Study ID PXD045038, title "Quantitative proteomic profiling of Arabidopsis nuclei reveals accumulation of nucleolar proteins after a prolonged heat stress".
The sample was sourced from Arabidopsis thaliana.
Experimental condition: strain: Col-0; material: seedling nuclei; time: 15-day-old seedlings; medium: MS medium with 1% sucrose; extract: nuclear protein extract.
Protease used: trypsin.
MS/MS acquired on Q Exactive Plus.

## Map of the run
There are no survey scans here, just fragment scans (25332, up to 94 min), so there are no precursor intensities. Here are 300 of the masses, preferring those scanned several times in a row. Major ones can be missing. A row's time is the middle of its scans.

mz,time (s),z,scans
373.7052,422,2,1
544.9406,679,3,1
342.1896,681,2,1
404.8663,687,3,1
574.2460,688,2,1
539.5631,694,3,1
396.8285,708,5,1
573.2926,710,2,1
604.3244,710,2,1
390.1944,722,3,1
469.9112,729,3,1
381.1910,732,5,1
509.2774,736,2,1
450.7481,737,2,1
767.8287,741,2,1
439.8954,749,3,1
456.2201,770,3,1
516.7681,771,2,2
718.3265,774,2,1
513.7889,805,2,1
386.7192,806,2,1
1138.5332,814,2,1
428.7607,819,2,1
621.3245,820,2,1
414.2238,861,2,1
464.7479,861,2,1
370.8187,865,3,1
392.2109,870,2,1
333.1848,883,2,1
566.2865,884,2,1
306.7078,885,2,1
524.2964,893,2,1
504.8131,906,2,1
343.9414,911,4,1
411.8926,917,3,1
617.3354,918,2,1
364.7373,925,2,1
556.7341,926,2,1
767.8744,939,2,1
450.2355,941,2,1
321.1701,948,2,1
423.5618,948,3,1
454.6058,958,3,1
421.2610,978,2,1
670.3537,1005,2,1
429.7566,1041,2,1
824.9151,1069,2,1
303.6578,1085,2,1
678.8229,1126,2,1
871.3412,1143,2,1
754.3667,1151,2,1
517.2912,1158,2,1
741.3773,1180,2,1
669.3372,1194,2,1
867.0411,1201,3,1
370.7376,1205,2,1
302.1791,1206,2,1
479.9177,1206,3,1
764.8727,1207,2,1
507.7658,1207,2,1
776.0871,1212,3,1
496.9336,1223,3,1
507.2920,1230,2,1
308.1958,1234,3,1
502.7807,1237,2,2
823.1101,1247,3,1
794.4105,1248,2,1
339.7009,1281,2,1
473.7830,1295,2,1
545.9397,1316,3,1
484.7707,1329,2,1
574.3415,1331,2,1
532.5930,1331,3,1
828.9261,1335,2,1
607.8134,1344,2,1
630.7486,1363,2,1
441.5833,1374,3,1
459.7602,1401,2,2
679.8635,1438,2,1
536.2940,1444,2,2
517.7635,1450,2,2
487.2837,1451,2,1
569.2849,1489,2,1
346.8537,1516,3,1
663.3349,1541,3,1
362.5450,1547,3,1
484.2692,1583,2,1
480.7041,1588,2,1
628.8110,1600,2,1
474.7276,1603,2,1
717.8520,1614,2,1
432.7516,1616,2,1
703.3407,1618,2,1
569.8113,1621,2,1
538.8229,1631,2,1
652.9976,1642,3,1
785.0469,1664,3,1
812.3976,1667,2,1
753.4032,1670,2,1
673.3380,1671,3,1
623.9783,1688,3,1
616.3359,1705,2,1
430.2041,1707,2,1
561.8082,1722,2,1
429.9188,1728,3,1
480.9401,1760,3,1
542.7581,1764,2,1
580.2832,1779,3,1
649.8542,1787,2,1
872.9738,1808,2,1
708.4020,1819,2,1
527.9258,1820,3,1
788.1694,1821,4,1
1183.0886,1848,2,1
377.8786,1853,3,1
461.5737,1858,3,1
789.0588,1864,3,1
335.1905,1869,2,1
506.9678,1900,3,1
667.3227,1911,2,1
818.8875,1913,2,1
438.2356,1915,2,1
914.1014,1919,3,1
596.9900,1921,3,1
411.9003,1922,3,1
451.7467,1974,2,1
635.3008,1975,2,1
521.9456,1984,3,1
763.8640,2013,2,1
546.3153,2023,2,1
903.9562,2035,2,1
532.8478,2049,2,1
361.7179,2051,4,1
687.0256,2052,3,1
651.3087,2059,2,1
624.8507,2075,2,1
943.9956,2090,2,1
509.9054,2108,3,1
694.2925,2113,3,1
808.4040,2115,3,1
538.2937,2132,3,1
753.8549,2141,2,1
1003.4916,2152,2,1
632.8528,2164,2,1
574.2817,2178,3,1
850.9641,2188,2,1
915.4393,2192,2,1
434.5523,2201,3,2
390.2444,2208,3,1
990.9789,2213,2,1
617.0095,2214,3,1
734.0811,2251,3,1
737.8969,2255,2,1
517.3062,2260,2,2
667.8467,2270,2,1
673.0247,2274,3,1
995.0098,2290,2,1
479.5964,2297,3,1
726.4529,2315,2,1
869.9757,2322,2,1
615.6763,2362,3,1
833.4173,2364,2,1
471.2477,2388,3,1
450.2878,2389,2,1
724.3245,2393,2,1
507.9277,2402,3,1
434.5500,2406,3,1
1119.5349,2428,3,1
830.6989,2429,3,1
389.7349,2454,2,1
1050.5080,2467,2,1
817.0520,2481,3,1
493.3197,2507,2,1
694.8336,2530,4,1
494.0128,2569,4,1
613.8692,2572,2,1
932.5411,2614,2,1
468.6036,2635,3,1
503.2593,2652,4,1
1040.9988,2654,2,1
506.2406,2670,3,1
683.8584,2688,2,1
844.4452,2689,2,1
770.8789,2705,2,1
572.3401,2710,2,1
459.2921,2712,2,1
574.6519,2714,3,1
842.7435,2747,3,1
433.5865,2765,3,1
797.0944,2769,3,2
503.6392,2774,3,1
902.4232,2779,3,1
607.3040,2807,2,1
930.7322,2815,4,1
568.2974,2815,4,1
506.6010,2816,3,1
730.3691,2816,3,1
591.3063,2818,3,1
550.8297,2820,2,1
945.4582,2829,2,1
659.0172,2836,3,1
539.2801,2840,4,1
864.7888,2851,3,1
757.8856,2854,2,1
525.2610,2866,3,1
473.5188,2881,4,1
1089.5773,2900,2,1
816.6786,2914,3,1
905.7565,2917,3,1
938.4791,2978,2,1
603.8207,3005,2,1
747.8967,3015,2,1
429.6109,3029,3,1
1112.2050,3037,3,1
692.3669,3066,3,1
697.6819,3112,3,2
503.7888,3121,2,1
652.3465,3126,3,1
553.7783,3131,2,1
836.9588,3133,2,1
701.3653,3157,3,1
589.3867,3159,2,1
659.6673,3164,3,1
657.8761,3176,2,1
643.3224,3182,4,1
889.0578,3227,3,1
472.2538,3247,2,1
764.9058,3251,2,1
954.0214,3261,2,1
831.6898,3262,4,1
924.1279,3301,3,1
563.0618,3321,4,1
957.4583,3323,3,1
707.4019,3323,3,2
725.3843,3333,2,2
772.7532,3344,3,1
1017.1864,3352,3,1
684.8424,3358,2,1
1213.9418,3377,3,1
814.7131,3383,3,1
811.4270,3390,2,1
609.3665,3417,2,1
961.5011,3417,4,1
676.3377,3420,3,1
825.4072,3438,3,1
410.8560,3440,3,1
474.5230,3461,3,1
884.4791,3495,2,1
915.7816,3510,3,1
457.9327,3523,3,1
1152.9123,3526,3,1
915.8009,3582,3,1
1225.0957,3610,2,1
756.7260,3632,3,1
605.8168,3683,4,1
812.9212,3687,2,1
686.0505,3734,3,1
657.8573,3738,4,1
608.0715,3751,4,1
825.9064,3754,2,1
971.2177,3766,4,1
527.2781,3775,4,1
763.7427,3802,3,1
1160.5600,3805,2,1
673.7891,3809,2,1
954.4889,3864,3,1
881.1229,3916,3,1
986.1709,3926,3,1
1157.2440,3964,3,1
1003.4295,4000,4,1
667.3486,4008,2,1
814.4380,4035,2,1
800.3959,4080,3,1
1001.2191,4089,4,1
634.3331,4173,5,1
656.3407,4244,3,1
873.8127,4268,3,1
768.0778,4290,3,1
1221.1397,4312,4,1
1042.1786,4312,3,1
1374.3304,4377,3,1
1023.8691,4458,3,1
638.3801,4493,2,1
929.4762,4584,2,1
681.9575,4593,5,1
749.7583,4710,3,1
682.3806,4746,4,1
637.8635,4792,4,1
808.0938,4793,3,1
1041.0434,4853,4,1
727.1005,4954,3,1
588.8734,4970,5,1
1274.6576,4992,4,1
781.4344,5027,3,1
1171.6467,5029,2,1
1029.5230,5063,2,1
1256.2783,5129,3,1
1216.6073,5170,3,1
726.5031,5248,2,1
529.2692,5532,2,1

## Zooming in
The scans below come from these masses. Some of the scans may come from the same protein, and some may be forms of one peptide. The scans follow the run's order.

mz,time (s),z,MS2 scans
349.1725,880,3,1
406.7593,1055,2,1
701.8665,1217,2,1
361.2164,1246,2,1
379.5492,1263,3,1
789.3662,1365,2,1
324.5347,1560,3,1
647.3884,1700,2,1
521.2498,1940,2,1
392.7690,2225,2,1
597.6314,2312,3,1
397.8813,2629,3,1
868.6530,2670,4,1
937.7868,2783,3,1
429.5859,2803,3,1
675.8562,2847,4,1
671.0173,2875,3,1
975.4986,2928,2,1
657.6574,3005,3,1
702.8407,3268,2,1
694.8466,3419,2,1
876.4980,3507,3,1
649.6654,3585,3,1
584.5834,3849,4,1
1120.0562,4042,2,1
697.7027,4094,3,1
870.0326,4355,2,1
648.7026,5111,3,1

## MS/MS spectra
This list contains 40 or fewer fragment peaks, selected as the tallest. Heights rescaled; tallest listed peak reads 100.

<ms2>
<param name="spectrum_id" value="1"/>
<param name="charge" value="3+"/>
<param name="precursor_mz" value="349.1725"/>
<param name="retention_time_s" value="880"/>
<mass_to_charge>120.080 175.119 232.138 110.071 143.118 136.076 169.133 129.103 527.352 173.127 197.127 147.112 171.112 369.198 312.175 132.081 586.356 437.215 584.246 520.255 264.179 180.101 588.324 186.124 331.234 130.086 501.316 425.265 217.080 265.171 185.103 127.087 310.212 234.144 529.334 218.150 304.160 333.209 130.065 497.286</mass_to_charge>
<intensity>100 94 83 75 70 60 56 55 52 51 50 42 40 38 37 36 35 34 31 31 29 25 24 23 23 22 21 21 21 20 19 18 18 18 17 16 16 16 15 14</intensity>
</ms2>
Proposed peptide: NVDEYIHR
Certainty: 99%
Explained peaks: imm H 110.071, imm Y 136.076, y1+ 175.119, a2+ 186.124, y2+ 312.175, y3+ 425.265, y4+ 588.324

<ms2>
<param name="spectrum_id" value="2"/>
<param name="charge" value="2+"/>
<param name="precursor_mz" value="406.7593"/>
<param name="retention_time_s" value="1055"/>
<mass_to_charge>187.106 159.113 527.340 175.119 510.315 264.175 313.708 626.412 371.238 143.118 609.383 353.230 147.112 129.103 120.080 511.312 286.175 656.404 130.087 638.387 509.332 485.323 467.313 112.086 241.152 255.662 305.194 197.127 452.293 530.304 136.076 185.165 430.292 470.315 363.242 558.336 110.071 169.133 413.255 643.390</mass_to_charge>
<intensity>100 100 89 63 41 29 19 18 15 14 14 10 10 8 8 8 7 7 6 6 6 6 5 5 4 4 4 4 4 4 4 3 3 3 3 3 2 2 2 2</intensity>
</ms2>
Proposed peptide: SVVPVRR
Certainty: 95%
Explained peaks: imm R-NH3 112.086, a2+ 159.113, int(VP-CO) 169.133, y1+ 175.119, b2+ 187.106, int(VP) 197.127, y4-NH3++ 255.662, y4++ 264.175, b3+ 286.175, y5-NH3++ 305.194, y5++ 313.708, int(PVR) 353.230, y6++ 363.242, y3-NH3+ 413.255, y3+ 430.292, y4-H2O+ 509.332, y4-NH3+ 510.315, y4+ 527.340, y5-NH3+ 609.383, y5+ 626.412, b6+ 638.387

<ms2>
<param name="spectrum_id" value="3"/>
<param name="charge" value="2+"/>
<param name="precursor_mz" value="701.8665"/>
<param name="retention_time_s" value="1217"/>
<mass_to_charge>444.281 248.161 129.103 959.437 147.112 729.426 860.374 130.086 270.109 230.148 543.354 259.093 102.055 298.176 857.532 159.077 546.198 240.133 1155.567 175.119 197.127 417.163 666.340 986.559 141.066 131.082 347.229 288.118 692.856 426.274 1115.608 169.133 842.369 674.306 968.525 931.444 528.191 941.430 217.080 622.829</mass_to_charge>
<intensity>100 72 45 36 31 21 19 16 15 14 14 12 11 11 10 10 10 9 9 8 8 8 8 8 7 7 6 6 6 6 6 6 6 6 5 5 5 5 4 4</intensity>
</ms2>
Proposed peptide: ASEEEKWVPVTK
Certainty: 99%
Explained peaks: imm E 102.055, y1-H2O+ 129.103, y1-NH3+ 130.086, a2+ 131.082, b2-H2O+ 141.066, y1+ 147.112, b2+ 159.077, int(VP-CO) 169.133, int(VP) 197.127, int(SE) 217.080, y2-H2O+ 230.148, y2+ 248.161, int(EE) 259.093, b3-H2O+ 270.109, b3+ 288.118, int(PVT) 298.176, y3+ 347.229, b4+ 417.163, y4-H2O+ 426.274, y4+ 444.281, b5-H2O+ 528.191, y5+ 543.354, b5+ 546.198, y10++ 622.829, y11++ 666.340, b6+ 674.306, prec-H2O++ 692.856, y6+ 729.426, b7-H2O+ 842.369, y7+ 857.532, b7+ 860.374, a8+ 931.444, b8-H2O+ 941.430, b8+ 959.437, y8+ 986.559, y9+ 1115.608, b10+ 1155.567

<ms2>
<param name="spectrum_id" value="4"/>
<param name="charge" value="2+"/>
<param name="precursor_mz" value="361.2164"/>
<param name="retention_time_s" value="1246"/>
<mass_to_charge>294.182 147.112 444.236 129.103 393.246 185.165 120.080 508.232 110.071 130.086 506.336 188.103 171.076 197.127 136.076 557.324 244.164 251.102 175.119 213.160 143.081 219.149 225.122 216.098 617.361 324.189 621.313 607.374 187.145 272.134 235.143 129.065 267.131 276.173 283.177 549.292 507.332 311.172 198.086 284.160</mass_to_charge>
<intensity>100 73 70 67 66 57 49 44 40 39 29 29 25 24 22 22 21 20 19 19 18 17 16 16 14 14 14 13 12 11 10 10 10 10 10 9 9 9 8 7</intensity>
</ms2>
Proposed peptide: unassigned

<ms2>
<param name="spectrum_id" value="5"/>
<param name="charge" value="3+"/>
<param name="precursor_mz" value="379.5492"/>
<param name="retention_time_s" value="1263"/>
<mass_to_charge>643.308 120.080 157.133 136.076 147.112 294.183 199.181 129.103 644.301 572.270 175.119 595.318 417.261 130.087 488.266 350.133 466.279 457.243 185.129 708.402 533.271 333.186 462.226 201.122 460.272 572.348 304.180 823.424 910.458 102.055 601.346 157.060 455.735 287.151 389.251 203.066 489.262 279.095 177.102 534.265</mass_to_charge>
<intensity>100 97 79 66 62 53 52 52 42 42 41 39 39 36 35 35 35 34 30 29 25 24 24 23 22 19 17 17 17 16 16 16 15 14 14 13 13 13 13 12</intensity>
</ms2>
Proposed peptide: LLSDLEYRK
Certainty: 99%
Explained peaks: imm E 102.055, y1-H2O+ 129.103, y1-NH3+ 130.087, imm Y 136.076, y1+ 147.112, a2+ 199.181, y7++ 455.735, y3+ 466.279, y4+ 595.318, y5+ 708.402, y6+ 823.424, y7+ 910.458

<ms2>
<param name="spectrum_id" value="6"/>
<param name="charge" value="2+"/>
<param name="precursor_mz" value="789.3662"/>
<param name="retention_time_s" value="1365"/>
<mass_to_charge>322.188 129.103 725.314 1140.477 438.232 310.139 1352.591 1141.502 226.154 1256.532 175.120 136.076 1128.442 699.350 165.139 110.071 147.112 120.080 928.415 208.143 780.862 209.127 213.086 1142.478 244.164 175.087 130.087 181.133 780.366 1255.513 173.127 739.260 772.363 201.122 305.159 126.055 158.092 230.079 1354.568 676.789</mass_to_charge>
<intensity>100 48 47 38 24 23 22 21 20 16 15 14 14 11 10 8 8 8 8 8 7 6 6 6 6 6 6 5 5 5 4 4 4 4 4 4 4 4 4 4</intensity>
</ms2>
Proposed peptide: KPPDPDNDVYDFR
Certainty: 99%
Explained peaks: imm F 120.080, imm Y 136.076, y1-NH3+ 158.092, y1+ 175.120, b2-H2O+ 208.143, b2-NH3+ 209.127, int(PD) 213.086, b2+ 226.154, y2-NH3+ 305.159, int(PPD) 310.139, y2+ 322.188, b4+ 438.232, y11++ 676.789, y5+ 699.350, y12++ 725.314, prec-H2O++ 780.366, prec-NH3++ 780.862, y7+ 928.415, y9+ 1140.477, b10+ 1141.502, y10+ 1255.513, b11+ 1256.532, y11+ 1352.591

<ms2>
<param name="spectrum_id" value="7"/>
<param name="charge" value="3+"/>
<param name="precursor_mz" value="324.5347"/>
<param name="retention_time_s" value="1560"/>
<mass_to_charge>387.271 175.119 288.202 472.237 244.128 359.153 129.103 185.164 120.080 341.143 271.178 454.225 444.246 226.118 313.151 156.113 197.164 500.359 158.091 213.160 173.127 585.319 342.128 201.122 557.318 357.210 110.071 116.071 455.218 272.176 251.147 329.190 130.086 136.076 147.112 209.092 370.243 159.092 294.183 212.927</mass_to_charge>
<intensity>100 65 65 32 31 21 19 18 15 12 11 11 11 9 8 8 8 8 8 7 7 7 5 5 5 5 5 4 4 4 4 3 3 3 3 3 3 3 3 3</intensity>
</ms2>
Proposed peptide: KDDLLVIR
Certainty: 99%
Explained peaks: y1-NH3+ 158.091, y1+ 175.119, int(LV-CO) 185.164, int(LV) 213.160, b2-H2O+ 226.118, b2+ 244.128, y2-NH3+ 271.178, y2+ 288.202, b3-H2O+ 341.143, b3-NH3+ 342.128, b3+ 359.153, y3-NH3+ 370.243, y3+ 387.271, a4+ 444.246, b4-H2O+ 454.225, b4-NH3+ 455.218, b4+ 472.237, y4+ 500.359, b5+ 585.319

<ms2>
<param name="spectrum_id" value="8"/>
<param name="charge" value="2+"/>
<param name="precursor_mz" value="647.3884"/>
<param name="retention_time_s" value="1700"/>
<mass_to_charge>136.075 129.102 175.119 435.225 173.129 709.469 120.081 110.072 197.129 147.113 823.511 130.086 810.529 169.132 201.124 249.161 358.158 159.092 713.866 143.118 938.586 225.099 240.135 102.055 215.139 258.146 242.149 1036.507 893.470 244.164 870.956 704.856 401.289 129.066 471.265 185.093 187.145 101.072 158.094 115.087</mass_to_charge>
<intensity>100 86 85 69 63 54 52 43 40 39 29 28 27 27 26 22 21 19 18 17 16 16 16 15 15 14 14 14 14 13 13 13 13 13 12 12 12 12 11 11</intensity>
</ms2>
Proposed peptide: GLSGRPVPEILR
Certainty: 90%
Explained peaks: imm E 102.055, a2+ 143.118, y1-NH3+ 158.094, y1+ 175.119, b3-H2O+ 240.135, b3+ 258.146, y3+ 401.289, b5+ 471.265, y7+ 823.511, b9+ 893.470

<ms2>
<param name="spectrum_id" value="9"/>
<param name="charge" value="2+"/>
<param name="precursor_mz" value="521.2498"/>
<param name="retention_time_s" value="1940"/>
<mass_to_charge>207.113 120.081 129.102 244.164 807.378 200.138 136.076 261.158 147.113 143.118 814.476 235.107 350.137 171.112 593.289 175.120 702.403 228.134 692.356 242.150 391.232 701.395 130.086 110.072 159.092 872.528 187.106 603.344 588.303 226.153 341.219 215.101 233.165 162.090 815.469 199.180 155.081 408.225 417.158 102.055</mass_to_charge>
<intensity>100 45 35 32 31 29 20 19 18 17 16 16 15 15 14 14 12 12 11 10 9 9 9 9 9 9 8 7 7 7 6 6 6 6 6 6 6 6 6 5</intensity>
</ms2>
Proposed peptide: SFDVSDFPK
Certainty: 99%
Explained peaks: imm F 120.081, y1-H2O+ 129.102, y1-NH3+ 130.086, y1+ 147.113, int(VS) 187.106, a2+ 207.113, int(DV) 215.101, y2-H2O+ 226.153, b2+ 235.107, y2+ 244.164, b3+ 350.137, y3+ 391.232, int(DVSD) 417.158, y5+ 593.289, y6+ 692.356, y7+ 807.378

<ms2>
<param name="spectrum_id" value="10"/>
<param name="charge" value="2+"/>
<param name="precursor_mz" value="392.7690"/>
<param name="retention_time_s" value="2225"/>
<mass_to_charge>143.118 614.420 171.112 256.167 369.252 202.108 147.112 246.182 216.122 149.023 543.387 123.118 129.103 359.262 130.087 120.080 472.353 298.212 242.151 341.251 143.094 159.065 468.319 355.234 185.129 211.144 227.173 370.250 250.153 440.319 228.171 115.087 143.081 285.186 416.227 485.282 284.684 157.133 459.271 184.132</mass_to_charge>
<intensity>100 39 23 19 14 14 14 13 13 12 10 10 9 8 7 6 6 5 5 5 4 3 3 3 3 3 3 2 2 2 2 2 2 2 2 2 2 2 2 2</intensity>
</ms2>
Proposed peptide: GLAALLVK
Certainty: 99%
Explained peaks: int(AA-CO) 115.087, y1-H2O+ 129.103, y1-NH3+ 130.087, int(AA) 143.081, a2+ 143.118, y1+ 147.112, int(LA-CO) 157.133, b2+ 171.112, int(LA) 185.129, int(LL) 227.173, y2-H2O+ 228.171, b3+ 242.151, y2+ 246.182, int(LAA) 256.167, int(ALL) 298.212, y3+ 359.262, int(LAAL) 369.252, y4+ 472.353, y5+ 543.387, y6+ 614.420

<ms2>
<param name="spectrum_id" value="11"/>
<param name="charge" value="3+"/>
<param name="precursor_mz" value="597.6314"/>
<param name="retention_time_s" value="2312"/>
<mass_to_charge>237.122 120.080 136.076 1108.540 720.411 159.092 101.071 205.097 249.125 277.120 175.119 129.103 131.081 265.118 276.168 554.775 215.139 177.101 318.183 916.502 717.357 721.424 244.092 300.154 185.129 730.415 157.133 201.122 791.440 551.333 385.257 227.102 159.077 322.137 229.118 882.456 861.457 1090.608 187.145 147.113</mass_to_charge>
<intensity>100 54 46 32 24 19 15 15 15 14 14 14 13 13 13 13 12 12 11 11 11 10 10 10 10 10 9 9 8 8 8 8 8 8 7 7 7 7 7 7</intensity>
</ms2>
Proposed peptide: TYGFLTPEFW(+15.99)KETR
Certainty: 35%
Explained peaks: imm F 120.080, imm Y 136.076, imm W 159.092, y1+ 175.119, int(GF-CO) 177.101, int(LT-CO) 187.145, int(GF) 205.097, int(LT) 215.139, int(PE) 227.102, a2+ 237.122, int(EF-CO) 249.125, b2+ 265.118, y2+ 276.168, int(EF) 277.120, int(GFL) 318.183, b3+ 322.137, y8++ 554.775, y5-H2O+ 717.357, y6+ 882.456, y8+ 1108.540

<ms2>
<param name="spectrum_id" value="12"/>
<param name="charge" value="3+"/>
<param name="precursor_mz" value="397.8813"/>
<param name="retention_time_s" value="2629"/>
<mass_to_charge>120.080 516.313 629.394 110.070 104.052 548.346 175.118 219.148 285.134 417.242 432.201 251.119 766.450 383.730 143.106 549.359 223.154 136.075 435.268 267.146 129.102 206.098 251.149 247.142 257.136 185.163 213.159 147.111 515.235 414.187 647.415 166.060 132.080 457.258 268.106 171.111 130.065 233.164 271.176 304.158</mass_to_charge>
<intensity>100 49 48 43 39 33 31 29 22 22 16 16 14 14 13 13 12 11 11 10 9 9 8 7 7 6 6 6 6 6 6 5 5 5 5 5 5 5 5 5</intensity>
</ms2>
Proposed peptide: MFFHIVLER
Certainty: 99%
Explained peaks: imm M 104.052, imm H 110.070, imm F 120.080, y1+ 175.118, int(IV-CO) 185.163, int(IV) 213.159, int(HI-CO) 223.154, a2+ 251.119, int(HI) 251.149, int(FH-CO) 257.136, int(FH) 285.134, y2+ 304.158, y6++ 383.730, y3+ 417.242, int(FFH) 432.201, y7++ 457.258, y4+ 516.313, y5+ 629.394, y6+ 766.450

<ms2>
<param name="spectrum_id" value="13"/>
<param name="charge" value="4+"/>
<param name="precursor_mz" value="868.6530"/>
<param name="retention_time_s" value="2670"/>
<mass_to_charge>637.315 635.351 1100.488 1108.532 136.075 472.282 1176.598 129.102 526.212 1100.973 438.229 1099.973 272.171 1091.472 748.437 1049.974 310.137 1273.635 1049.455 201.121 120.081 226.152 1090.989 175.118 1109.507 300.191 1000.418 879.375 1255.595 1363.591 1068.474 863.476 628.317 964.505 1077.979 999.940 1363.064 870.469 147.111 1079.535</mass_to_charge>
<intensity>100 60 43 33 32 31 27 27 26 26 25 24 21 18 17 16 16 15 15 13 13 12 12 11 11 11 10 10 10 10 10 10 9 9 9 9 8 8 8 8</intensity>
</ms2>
Against scan 6, the neutral mass is about 1893.87 Da heavier. Recurring here: scan 6's b2+, b4+ and y1+.
Proposed peptide: KPPDPDNDVYDFREM(+15.99)YVTPPDTDIYSIPR
Certainty: 99%
Explained peaks: imm F 120.081, imm Y 136.075, y1+ 175.118, int(VT) 201.121, b2+ 226.152, y2+ 272.171, int(PPD) 310.137, b4+ 438.229, y4+ 472.282, int(PPDTD) 526.212, y11-H2O++ 628.317, y5+ 635.351, y11++ 637.315, y6+ 748.437, y7+ 863.476, b8+ 879.375, y8+ 964.505, b16++ 999.940, b17++ 1049.455, y9+ 1079.535, b18-H2O++ 1090.989, b18-NH3++ 1091.472, b18++ 1099.973, y18++ 1108.532, y10+ 1176.598, y11+ 1273.635

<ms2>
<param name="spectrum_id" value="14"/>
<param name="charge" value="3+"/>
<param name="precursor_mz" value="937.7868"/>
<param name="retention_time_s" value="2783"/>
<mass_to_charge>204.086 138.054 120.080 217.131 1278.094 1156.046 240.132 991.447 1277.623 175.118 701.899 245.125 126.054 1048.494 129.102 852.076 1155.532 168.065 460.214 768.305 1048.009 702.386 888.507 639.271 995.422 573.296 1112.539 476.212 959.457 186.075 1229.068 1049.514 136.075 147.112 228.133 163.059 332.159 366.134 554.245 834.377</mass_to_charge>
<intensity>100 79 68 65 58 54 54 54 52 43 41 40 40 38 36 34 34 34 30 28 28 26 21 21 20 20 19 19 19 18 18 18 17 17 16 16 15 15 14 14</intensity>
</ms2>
Proposed peptide: GSLPFSQISNLTAQEDKNIEYGEDR
Certainty: 90%
Explained peaks: imm F 120.080, imm Y 136.075, y1+ 175.118, b3-H2O+ 240.132, int(PFS) 332.159, int(PFSQ) 460.214, y4+ 476.212, y5+ 639.271, y6+ 768.305, y14++ 834.377, y22+++ 852.076, y17++ 991.447, y18++ 1048.009, y20++ 1155.532, y21++ 1229.068, y22++ 1277.623

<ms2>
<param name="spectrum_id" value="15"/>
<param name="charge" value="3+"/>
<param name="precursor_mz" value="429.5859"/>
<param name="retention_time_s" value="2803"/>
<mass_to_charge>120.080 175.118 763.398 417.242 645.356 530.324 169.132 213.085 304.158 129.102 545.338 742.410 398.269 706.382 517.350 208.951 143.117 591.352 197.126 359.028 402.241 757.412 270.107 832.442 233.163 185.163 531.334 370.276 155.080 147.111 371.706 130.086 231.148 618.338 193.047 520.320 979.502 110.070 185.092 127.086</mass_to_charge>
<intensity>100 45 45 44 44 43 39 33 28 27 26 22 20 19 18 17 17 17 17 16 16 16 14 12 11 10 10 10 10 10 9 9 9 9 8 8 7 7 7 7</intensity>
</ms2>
Proposed peptide: KVGLFPDLLER
Certainty: 99%
Explained peaks: imm F 120.080, y1+ 175.118, int(PD-CO) 185.092, int(PD) 213.085, y2+ 304.158, a4+ 370.276, y6++ 371.706, b4+ 398.269, y3+ 417.242, y4+ 530.324, b5+ 545.338, y5+ 645.356, y6+ 742.410, b7+ 757.412

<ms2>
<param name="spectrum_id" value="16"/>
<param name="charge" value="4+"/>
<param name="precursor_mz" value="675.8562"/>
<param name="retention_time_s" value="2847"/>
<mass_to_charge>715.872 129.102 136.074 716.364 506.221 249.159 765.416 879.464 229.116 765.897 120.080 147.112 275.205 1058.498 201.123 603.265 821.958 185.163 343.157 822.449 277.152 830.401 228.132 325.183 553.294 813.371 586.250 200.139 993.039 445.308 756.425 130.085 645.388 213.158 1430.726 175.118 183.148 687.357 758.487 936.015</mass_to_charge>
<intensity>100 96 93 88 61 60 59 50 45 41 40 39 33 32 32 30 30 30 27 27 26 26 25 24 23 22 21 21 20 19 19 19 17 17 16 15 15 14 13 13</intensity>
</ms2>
Proposed peptide: SVKGETNLNNIASTTNLIQENQAIK
Certainty: 90%
Explained peaks: y1-H2O+ 129.102, y1-NH3+ 130.085, y1+ 147.112, b7+ 716.364, b15++ 765.897, y15++ 822.449, b17++ 879.464, b18++ 936.015, y18++ 993.039

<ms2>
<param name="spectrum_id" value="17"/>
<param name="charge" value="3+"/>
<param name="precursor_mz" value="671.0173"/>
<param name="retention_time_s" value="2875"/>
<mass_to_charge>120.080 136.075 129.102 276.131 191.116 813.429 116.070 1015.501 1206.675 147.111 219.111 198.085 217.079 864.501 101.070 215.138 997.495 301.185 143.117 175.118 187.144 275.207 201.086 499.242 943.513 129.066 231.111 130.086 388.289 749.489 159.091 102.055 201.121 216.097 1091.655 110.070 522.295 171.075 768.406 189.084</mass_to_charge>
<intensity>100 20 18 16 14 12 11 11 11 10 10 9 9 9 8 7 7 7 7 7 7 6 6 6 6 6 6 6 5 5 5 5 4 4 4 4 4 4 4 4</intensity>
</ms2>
Proposed peptide: GAFAESEIDNLDVYVLKK
Certainty: 99%
Explained peaks: a2+ 101.070, imm E 102.055, imm F 120.080, b2+ 129.066, y1-H2O+ 129.102, y1-NH3+ 130.086, imm Y 136.075, y1+ 147.111, int(AF-CO) 191.116, int(AE) 201.086, int(ES) 217.079, int(AF) 219.111, y2+ 275.207, b3+ 276.131, y3+ 388.289, y6+ 749.489, y13++ 768.406, y9+ 1091.655, y10+ 1206.675

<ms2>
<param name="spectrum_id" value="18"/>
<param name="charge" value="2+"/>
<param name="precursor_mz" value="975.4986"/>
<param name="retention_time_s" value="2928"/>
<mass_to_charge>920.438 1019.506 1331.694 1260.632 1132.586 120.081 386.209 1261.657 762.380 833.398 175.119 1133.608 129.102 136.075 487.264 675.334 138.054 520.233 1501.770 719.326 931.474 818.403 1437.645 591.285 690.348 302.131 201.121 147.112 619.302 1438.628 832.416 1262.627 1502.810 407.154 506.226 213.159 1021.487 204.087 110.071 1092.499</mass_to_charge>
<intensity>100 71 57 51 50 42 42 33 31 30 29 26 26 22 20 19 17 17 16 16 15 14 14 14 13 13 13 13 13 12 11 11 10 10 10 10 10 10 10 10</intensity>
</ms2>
Proposed peptide: VSDFGLAQLVSASSTTPNR
Certainty: 99%
Explained peaks: imm F 120.081, y1+ 175.119, int(LV) 213.159, b3+ 302.131, y3+ 386.209, int(SDFG) 407.154, y4+ 487.264, b5+ 506.226, b6+ 619.302, y6+ 675.334, b7+ 690.348, y7+ 762.380, b8+ 818.403, y8+ 833.398, y9+ 920.438, b9+ 931.474, y10+ 1019.506, y11+ 1132.586, y12+ 1260.632, y13+ 1331.694, y15+ 1501.770

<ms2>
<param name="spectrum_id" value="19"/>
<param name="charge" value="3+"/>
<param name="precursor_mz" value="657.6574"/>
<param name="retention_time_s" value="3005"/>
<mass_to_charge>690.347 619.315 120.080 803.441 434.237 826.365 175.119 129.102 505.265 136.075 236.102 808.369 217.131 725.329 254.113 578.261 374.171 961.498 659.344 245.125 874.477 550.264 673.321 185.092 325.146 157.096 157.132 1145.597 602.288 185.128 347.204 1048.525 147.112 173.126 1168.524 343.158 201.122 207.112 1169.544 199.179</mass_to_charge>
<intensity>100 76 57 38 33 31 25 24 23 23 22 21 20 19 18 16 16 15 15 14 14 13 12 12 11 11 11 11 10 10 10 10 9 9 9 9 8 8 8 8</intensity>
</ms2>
Proposed peptide: unknown

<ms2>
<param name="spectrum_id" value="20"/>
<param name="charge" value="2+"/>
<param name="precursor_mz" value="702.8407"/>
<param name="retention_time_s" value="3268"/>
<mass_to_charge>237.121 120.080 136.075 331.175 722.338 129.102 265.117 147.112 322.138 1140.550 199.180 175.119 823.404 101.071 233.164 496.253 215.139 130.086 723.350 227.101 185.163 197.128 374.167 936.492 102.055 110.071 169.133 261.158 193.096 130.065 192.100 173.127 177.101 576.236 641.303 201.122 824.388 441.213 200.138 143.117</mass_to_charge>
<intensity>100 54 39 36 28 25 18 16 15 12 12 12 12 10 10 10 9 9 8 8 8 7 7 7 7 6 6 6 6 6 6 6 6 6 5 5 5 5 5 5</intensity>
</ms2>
Proposed peptide: TYGFLTPEFW(+15.99)K
Certainty: 40%
Explained peaks: imm E 102.055, imm F 120.080, y1-H2O+ 129.102, y1-NH3+ 130.086, imm Y 136.075, y1+ 147.112, int(LT-H2O) 197.128, int(LT) 215.139, int(PE) 227.101, int(FL-CO) 233.164, a2+ 237.121, int(FL) 261.158, b2+ 265.117, b3+ 322.138, y2-H2O+ 331.175, int(PEF) 374.167, y3+ 496.253, y5+ 722.338, y6+ 823.404, y7+ 936.492, y9+ 1140.550

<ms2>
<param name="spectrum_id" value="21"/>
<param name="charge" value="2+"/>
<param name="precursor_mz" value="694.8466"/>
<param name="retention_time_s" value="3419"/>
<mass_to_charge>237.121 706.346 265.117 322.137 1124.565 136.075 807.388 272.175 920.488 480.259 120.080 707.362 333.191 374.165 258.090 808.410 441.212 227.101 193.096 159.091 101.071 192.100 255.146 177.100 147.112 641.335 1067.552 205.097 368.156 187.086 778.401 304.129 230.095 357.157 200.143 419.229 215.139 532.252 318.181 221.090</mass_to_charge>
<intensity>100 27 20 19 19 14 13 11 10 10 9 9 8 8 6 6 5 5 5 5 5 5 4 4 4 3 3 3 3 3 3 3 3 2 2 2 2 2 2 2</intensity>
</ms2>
Proposed peptide: TYGFLTPEFWK
Certainty: 99%
Explained peaks: imm F 120.080, imm Y 136.075, y1+ 147.112, imm W 159.091, int(GF-CO) 177.100, int(YG-CO) 193.096, int(GF) 205.097, int(LT) 215.139, int(YG) 221.090, int(PE) 227.101, a2+ 237.121, b2+ 265.117, b3-H2O+ 304.129, int(GFL) 318.181, b3+ 322.137, y2+ 333.191, int(YGF) 368.156, int(GFLT) 419.229, y3+ 480.259, y5+ 706.346, y6+ 807.388, y7+ 920.488, y8+ 1067.552, y9+ 1124.565

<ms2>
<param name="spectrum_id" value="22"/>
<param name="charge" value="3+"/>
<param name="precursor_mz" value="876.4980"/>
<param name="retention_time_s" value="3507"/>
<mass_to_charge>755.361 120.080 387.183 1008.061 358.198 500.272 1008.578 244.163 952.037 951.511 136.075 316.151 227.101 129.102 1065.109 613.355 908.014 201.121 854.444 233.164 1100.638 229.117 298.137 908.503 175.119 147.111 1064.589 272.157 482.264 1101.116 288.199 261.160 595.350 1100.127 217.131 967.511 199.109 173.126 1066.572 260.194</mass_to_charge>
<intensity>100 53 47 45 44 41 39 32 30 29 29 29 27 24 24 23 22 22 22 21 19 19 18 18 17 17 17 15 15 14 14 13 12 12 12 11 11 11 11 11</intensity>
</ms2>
Proposed peptide: IDSLAIISPGRPDIVLLVPENGNPK
Certainty: 98%
Explained peaks: y1-H2O+ 129.102, y1+ 147.111, int(PE-CO) 199.109, a2+ 201.121, int(PE) 227.101, b2+ 229.117, y2+ 244.163, int(SLA) 272.157, b3-H2O+ 298.137, b3+ 316.151, int(DSLA) 387.183, b5-H2O+ 482.264, b5+ 500.272, b6-H2O+ 595.350, b6+ 613.355, y7+ 755.361, y8+ 854.444, y17++ 908.014, y18++ 951.511, y9+ 967.511, y19++ 1008.061, y20++ 1064.589, y21++ 1100.127, y21++ isotope 1100.638

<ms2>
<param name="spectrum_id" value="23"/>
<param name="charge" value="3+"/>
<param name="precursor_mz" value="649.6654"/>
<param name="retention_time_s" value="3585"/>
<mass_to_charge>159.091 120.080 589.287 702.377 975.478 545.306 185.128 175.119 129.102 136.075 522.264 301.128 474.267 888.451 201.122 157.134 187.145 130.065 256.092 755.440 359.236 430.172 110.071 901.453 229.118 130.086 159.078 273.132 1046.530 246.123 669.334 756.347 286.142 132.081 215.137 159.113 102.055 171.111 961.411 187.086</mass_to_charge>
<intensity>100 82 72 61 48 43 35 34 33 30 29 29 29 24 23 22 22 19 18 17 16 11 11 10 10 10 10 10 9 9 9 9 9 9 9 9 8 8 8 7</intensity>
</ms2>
Proposed peptide: IATTTVENAASWIDDALR
Certainty: 99%
Explained peaks: imm E 102.055, a2+ 157.134, imm W 159.091, y1+ 175.119, b2+ 185.128, int(TV) 201.122, int(VE) 229.118, y5-H2O++ 286.142, y3+ 359.236, y4+ 474.267, y5+ 589.287, y6+ 702.377, y7+ 888.451, b9+ 901.453, y8+ 975.478, y9+ 1046.530

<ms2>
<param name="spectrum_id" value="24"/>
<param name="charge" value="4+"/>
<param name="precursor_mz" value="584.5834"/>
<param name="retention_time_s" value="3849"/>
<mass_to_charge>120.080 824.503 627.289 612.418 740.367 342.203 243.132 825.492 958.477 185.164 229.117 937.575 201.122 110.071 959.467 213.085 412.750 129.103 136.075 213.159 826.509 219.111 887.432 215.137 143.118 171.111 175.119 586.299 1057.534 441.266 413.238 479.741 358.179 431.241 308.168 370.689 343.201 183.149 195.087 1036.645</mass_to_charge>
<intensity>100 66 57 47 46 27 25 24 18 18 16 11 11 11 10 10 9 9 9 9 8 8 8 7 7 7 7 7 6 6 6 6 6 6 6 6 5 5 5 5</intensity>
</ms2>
Proposed peptide: RGGSPGDLFAVIEVIPDPVLKR
Certainty: 99%
Explained peaks: imm F 120.080, int(AV-CO) 143.118, int(AV) 171.111, y1+ 175.119, int(VI-CO) 185.164, int(DL-CO) 201.122, int(PD) 213.085, int(VI) 213.159, int(IE-CO) 215.137, int(FA) 219.111, int(DL) 229.117, int(IE) 243.132, int(VIE) 342.203, b4+ 358.179, b8++ 370.689, y7++ 412.750, int(AVIE) 413.238, int(VIEV) 441.266, b10++ 479.741, y5+ 612.418, b7+ 627.289, b8+ 740.367, y7+ 824.503, b9+ 887.432, y8+ 937.575, b10+ 958.477, y9+ 1036.645, b11+ 1057.534

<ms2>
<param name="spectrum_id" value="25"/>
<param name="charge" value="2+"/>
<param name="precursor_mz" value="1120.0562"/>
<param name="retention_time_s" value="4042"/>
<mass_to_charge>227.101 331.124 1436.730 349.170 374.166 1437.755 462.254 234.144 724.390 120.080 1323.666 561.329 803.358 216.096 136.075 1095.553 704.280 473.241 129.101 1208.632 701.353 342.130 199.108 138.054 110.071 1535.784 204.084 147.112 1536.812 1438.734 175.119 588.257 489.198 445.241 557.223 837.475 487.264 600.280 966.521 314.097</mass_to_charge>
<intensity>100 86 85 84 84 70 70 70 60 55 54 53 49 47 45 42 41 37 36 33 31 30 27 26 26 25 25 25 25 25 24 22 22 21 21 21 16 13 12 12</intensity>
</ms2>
Proposed peptide: TNDPEFVLDLEEIYVIDSK
Certainty: 99%
Explained peaks: imm F 120.080, y1-H2O+ 129.101, imm Y 136.075, y1+ 147.112, int(PE-CO) 199.108, b2+ 216.096, int(PE) 227.101, y2+ 234.144, b3-NH3+ 314.097, b3+ 331.124, int(DPE) 342.130, y3+ 349.170, y4+ 462.254, int(PEFV) 473.241, int(DPEF) 489.198, b5+ 557.223, y5+ 561.329, int(PEFVLD) 701.353, b6+ 704.280, y6+ 724.390, b7+ 803.358, y7+ 837.475, y8+ 966.521, y9+ 1095.553, y10+ 1208.632, y11+ 1323.666, y12+ 1436.730

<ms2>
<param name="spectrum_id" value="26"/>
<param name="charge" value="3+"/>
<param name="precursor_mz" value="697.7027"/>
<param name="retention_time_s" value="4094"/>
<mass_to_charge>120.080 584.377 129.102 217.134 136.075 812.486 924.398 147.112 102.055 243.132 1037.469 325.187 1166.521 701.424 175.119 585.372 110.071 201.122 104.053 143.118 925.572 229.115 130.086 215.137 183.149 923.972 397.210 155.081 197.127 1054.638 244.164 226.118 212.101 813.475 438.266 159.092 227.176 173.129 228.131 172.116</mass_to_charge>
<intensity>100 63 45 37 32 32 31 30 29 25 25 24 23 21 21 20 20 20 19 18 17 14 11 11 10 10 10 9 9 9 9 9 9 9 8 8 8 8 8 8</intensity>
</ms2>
Proposed peptide: DGSEALHDVLELDLPNLLK
Certainty: 90%
Explained peaks: imm E 102.055, imm H 110.071, y1-H2O+ 129.102, y1-NH3+ 130.086, y1+ 147.112, y4++ 244.164, int(LPN) 325.187, int(LPNL) 438.266, y5+ 584.377, y7+ 812.486, b9+ 924.398, y8+ 925.572, b10+ 1037.469, b11+ 1166.521

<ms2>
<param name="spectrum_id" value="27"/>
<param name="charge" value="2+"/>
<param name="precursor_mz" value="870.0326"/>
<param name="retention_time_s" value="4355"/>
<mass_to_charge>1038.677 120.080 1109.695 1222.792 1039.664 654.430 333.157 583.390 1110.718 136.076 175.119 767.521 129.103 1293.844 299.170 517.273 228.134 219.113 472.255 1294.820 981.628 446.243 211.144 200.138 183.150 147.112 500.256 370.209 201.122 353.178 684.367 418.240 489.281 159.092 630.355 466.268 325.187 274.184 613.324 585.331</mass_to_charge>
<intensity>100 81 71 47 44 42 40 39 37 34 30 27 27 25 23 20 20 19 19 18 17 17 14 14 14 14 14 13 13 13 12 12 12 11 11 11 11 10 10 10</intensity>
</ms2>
Proposed peptide: FANLALAGLTLAPLVVR
Certainty: 99%
Explained peaks: imm F 120.080, y1+ 175.119, int(PL-CO) 183.150, int(NL-CO) 200.138, int(PL) 211.144, b2+ 219.113, int(NL) 228.134, y2+ 274.184, int(ANL) 299.170, b3+ 333.157, int(ANLA) 370.209, b4+ 446.243, a5+ 489.281, b5-NH3+ 500.256, b5+ 517.273, y5+ 583.390, b6-NH3+ 613.324, b6+ 630.355, y6+ 654.430, b7-NH3+ 684.367, y7+ 767.521, y9+ 981.628, y10+ 1038.677, y11+ 1109.695, y12+ 1222.792, y13+ 1293.844

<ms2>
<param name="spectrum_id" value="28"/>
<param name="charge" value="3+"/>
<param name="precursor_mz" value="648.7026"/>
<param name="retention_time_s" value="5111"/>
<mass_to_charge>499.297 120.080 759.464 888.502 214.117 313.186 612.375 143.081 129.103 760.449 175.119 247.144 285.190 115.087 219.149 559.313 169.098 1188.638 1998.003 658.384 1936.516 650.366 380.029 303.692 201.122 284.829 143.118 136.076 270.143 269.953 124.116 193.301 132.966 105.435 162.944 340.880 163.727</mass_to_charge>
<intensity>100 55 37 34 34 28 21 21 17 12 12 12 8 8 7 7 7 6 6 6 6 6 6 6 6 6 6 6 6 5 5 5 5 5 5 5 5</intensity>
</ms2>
Proposed peptide: AAAVVFVVDALEFLPNIR
Certainty: 99%
Explained peaks: a2+ 115.087, imm F 120.080, b2+ 143.081, y1+ 175.119, b3+ 214.117, int(VF-CO) 219.149, int(VF) 247.144, a4+ 285.190, b4+ 313.186, y4+ 499.297, b6+ 559.313, y5+ 612.375, b7+ 658.384, y6+ 759.464, y7+ 888.502

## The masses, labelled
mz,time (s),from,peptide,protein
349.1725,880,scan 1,NVDEYIHR,PAB
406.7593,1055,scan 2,SVVPVRR,RPS2C (or a close relative)
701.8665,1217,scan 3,ASEEEKWVPVTK,RPS2C
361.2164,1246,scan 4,unlabelled,-
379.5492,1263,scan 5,LLSDLEYRK,At1g54780
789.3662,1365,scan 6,KPPDPDNDVYDFR,PTAC6
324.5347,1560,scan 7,KDDLLVIR,PTAC6
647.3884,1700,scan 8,GLSGRPVPEILR,SUFE1
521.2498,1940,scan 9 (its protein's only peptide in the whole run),SFDVSDFPK,F13G24.260 (rests on one peptide)
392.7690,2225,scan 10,GLAALLVK,SUFE1
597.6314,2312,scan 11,TYGFLTPEFW(+15.99)KETR (only a guess),"RPS2C (or a close relative), if the peptide is right"
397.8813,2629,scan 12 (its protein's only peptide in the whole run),MFFHIVLER,NRPB7 (rests on one peptide)
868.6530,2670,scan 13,KPPDPDNDVYDFREM(+15.99)YVTPPDTDIYSIPR,PTAC6
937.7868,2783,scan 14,GSLPFSQISNLTAQEDKNIEYGEDR,ITPK1
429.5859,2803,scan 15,KVGLFPDLLER,PAB
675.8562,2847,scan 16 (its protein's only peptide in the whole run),SVKGETNLNNIASTTNLIQENQAIK,TPX2 (rests on one peptide)
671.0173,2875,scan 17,GAFAESEIDNLDVYVLKK,PAB
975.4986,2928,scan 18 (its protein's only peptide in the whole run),VSDFGLAQLVSASSTTPNR,RLK902 (rests on one peptide)
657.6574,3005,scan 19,unlabelled,-
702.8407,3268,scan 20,TYGFLTPEFW(+15.99)K (only a guess),"RPS2C (or a close relative), if the peptide is right"
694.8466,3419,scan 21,TYGFLTPEFWK,RPS2C (or a close relative)
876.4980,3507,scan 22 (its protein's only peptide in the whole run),IDSLAIISPGRPDIVLLVPENGNPK,GDI1 (rests on one peptide)
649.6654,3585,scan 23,IATTTVENAASWIDDALR,Alanine-tRNA ligase (Q94AZ5)
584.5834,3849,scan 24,RGGSPGDLFAVIEVIPDPVLKR,Uncharacterized protein (A0A5S9Y0X2)
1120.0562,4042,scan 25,TNDPEFVLDLEEIYVIDSK,PTAC6
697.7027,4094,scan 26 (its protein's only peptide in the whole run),DGSEALHDVLELDLPNLLK,DELTA-OAT (rests on one peptide)
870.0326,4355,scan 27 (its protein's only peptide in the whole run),FANLALAGLTLAPLVVR,SPP (rests on one peptide)
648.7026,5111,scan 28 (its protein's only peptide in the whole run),AAAVVFVVDALEFLPNIR,MSF3.15 (rests on one peptide)

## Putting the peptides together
- Scans 1, 15 and 17: 3 peptides of Protein IN CHLOROPLAST ATPASE BIOGENESIS, chloroplastic (PAB, Q94JY0). These scans cover residues 115-122 and 150-177 of its 330 residues.
- Scans 2, 3 and 21: 3 peptides of Small ribosomal subunit protein uS5x (RPS2C, P49688). These scans cover residues 48-59, 155-161 and 241-251 of its 285 residues. 2 of the peptides could also come from a close relative. Scans 11 and 20 may belong here too.
- Scans 6, 7, 13 and 25: 4 peptides of PLASTID TRANSCRIPTIONALLY ACTIVE protein 6, chloroplastic (PTAC6, Q9XI19). These scans cover residues 149-177, 232-250 and 272-279 of its 328 residues.
- Scans 8 and 10: 2 peptides of SufE-like protein 1, chloroplastic/mitochondrial (SUFE1, Q84W65). These scans cover residues 160-179 of its 371 residues.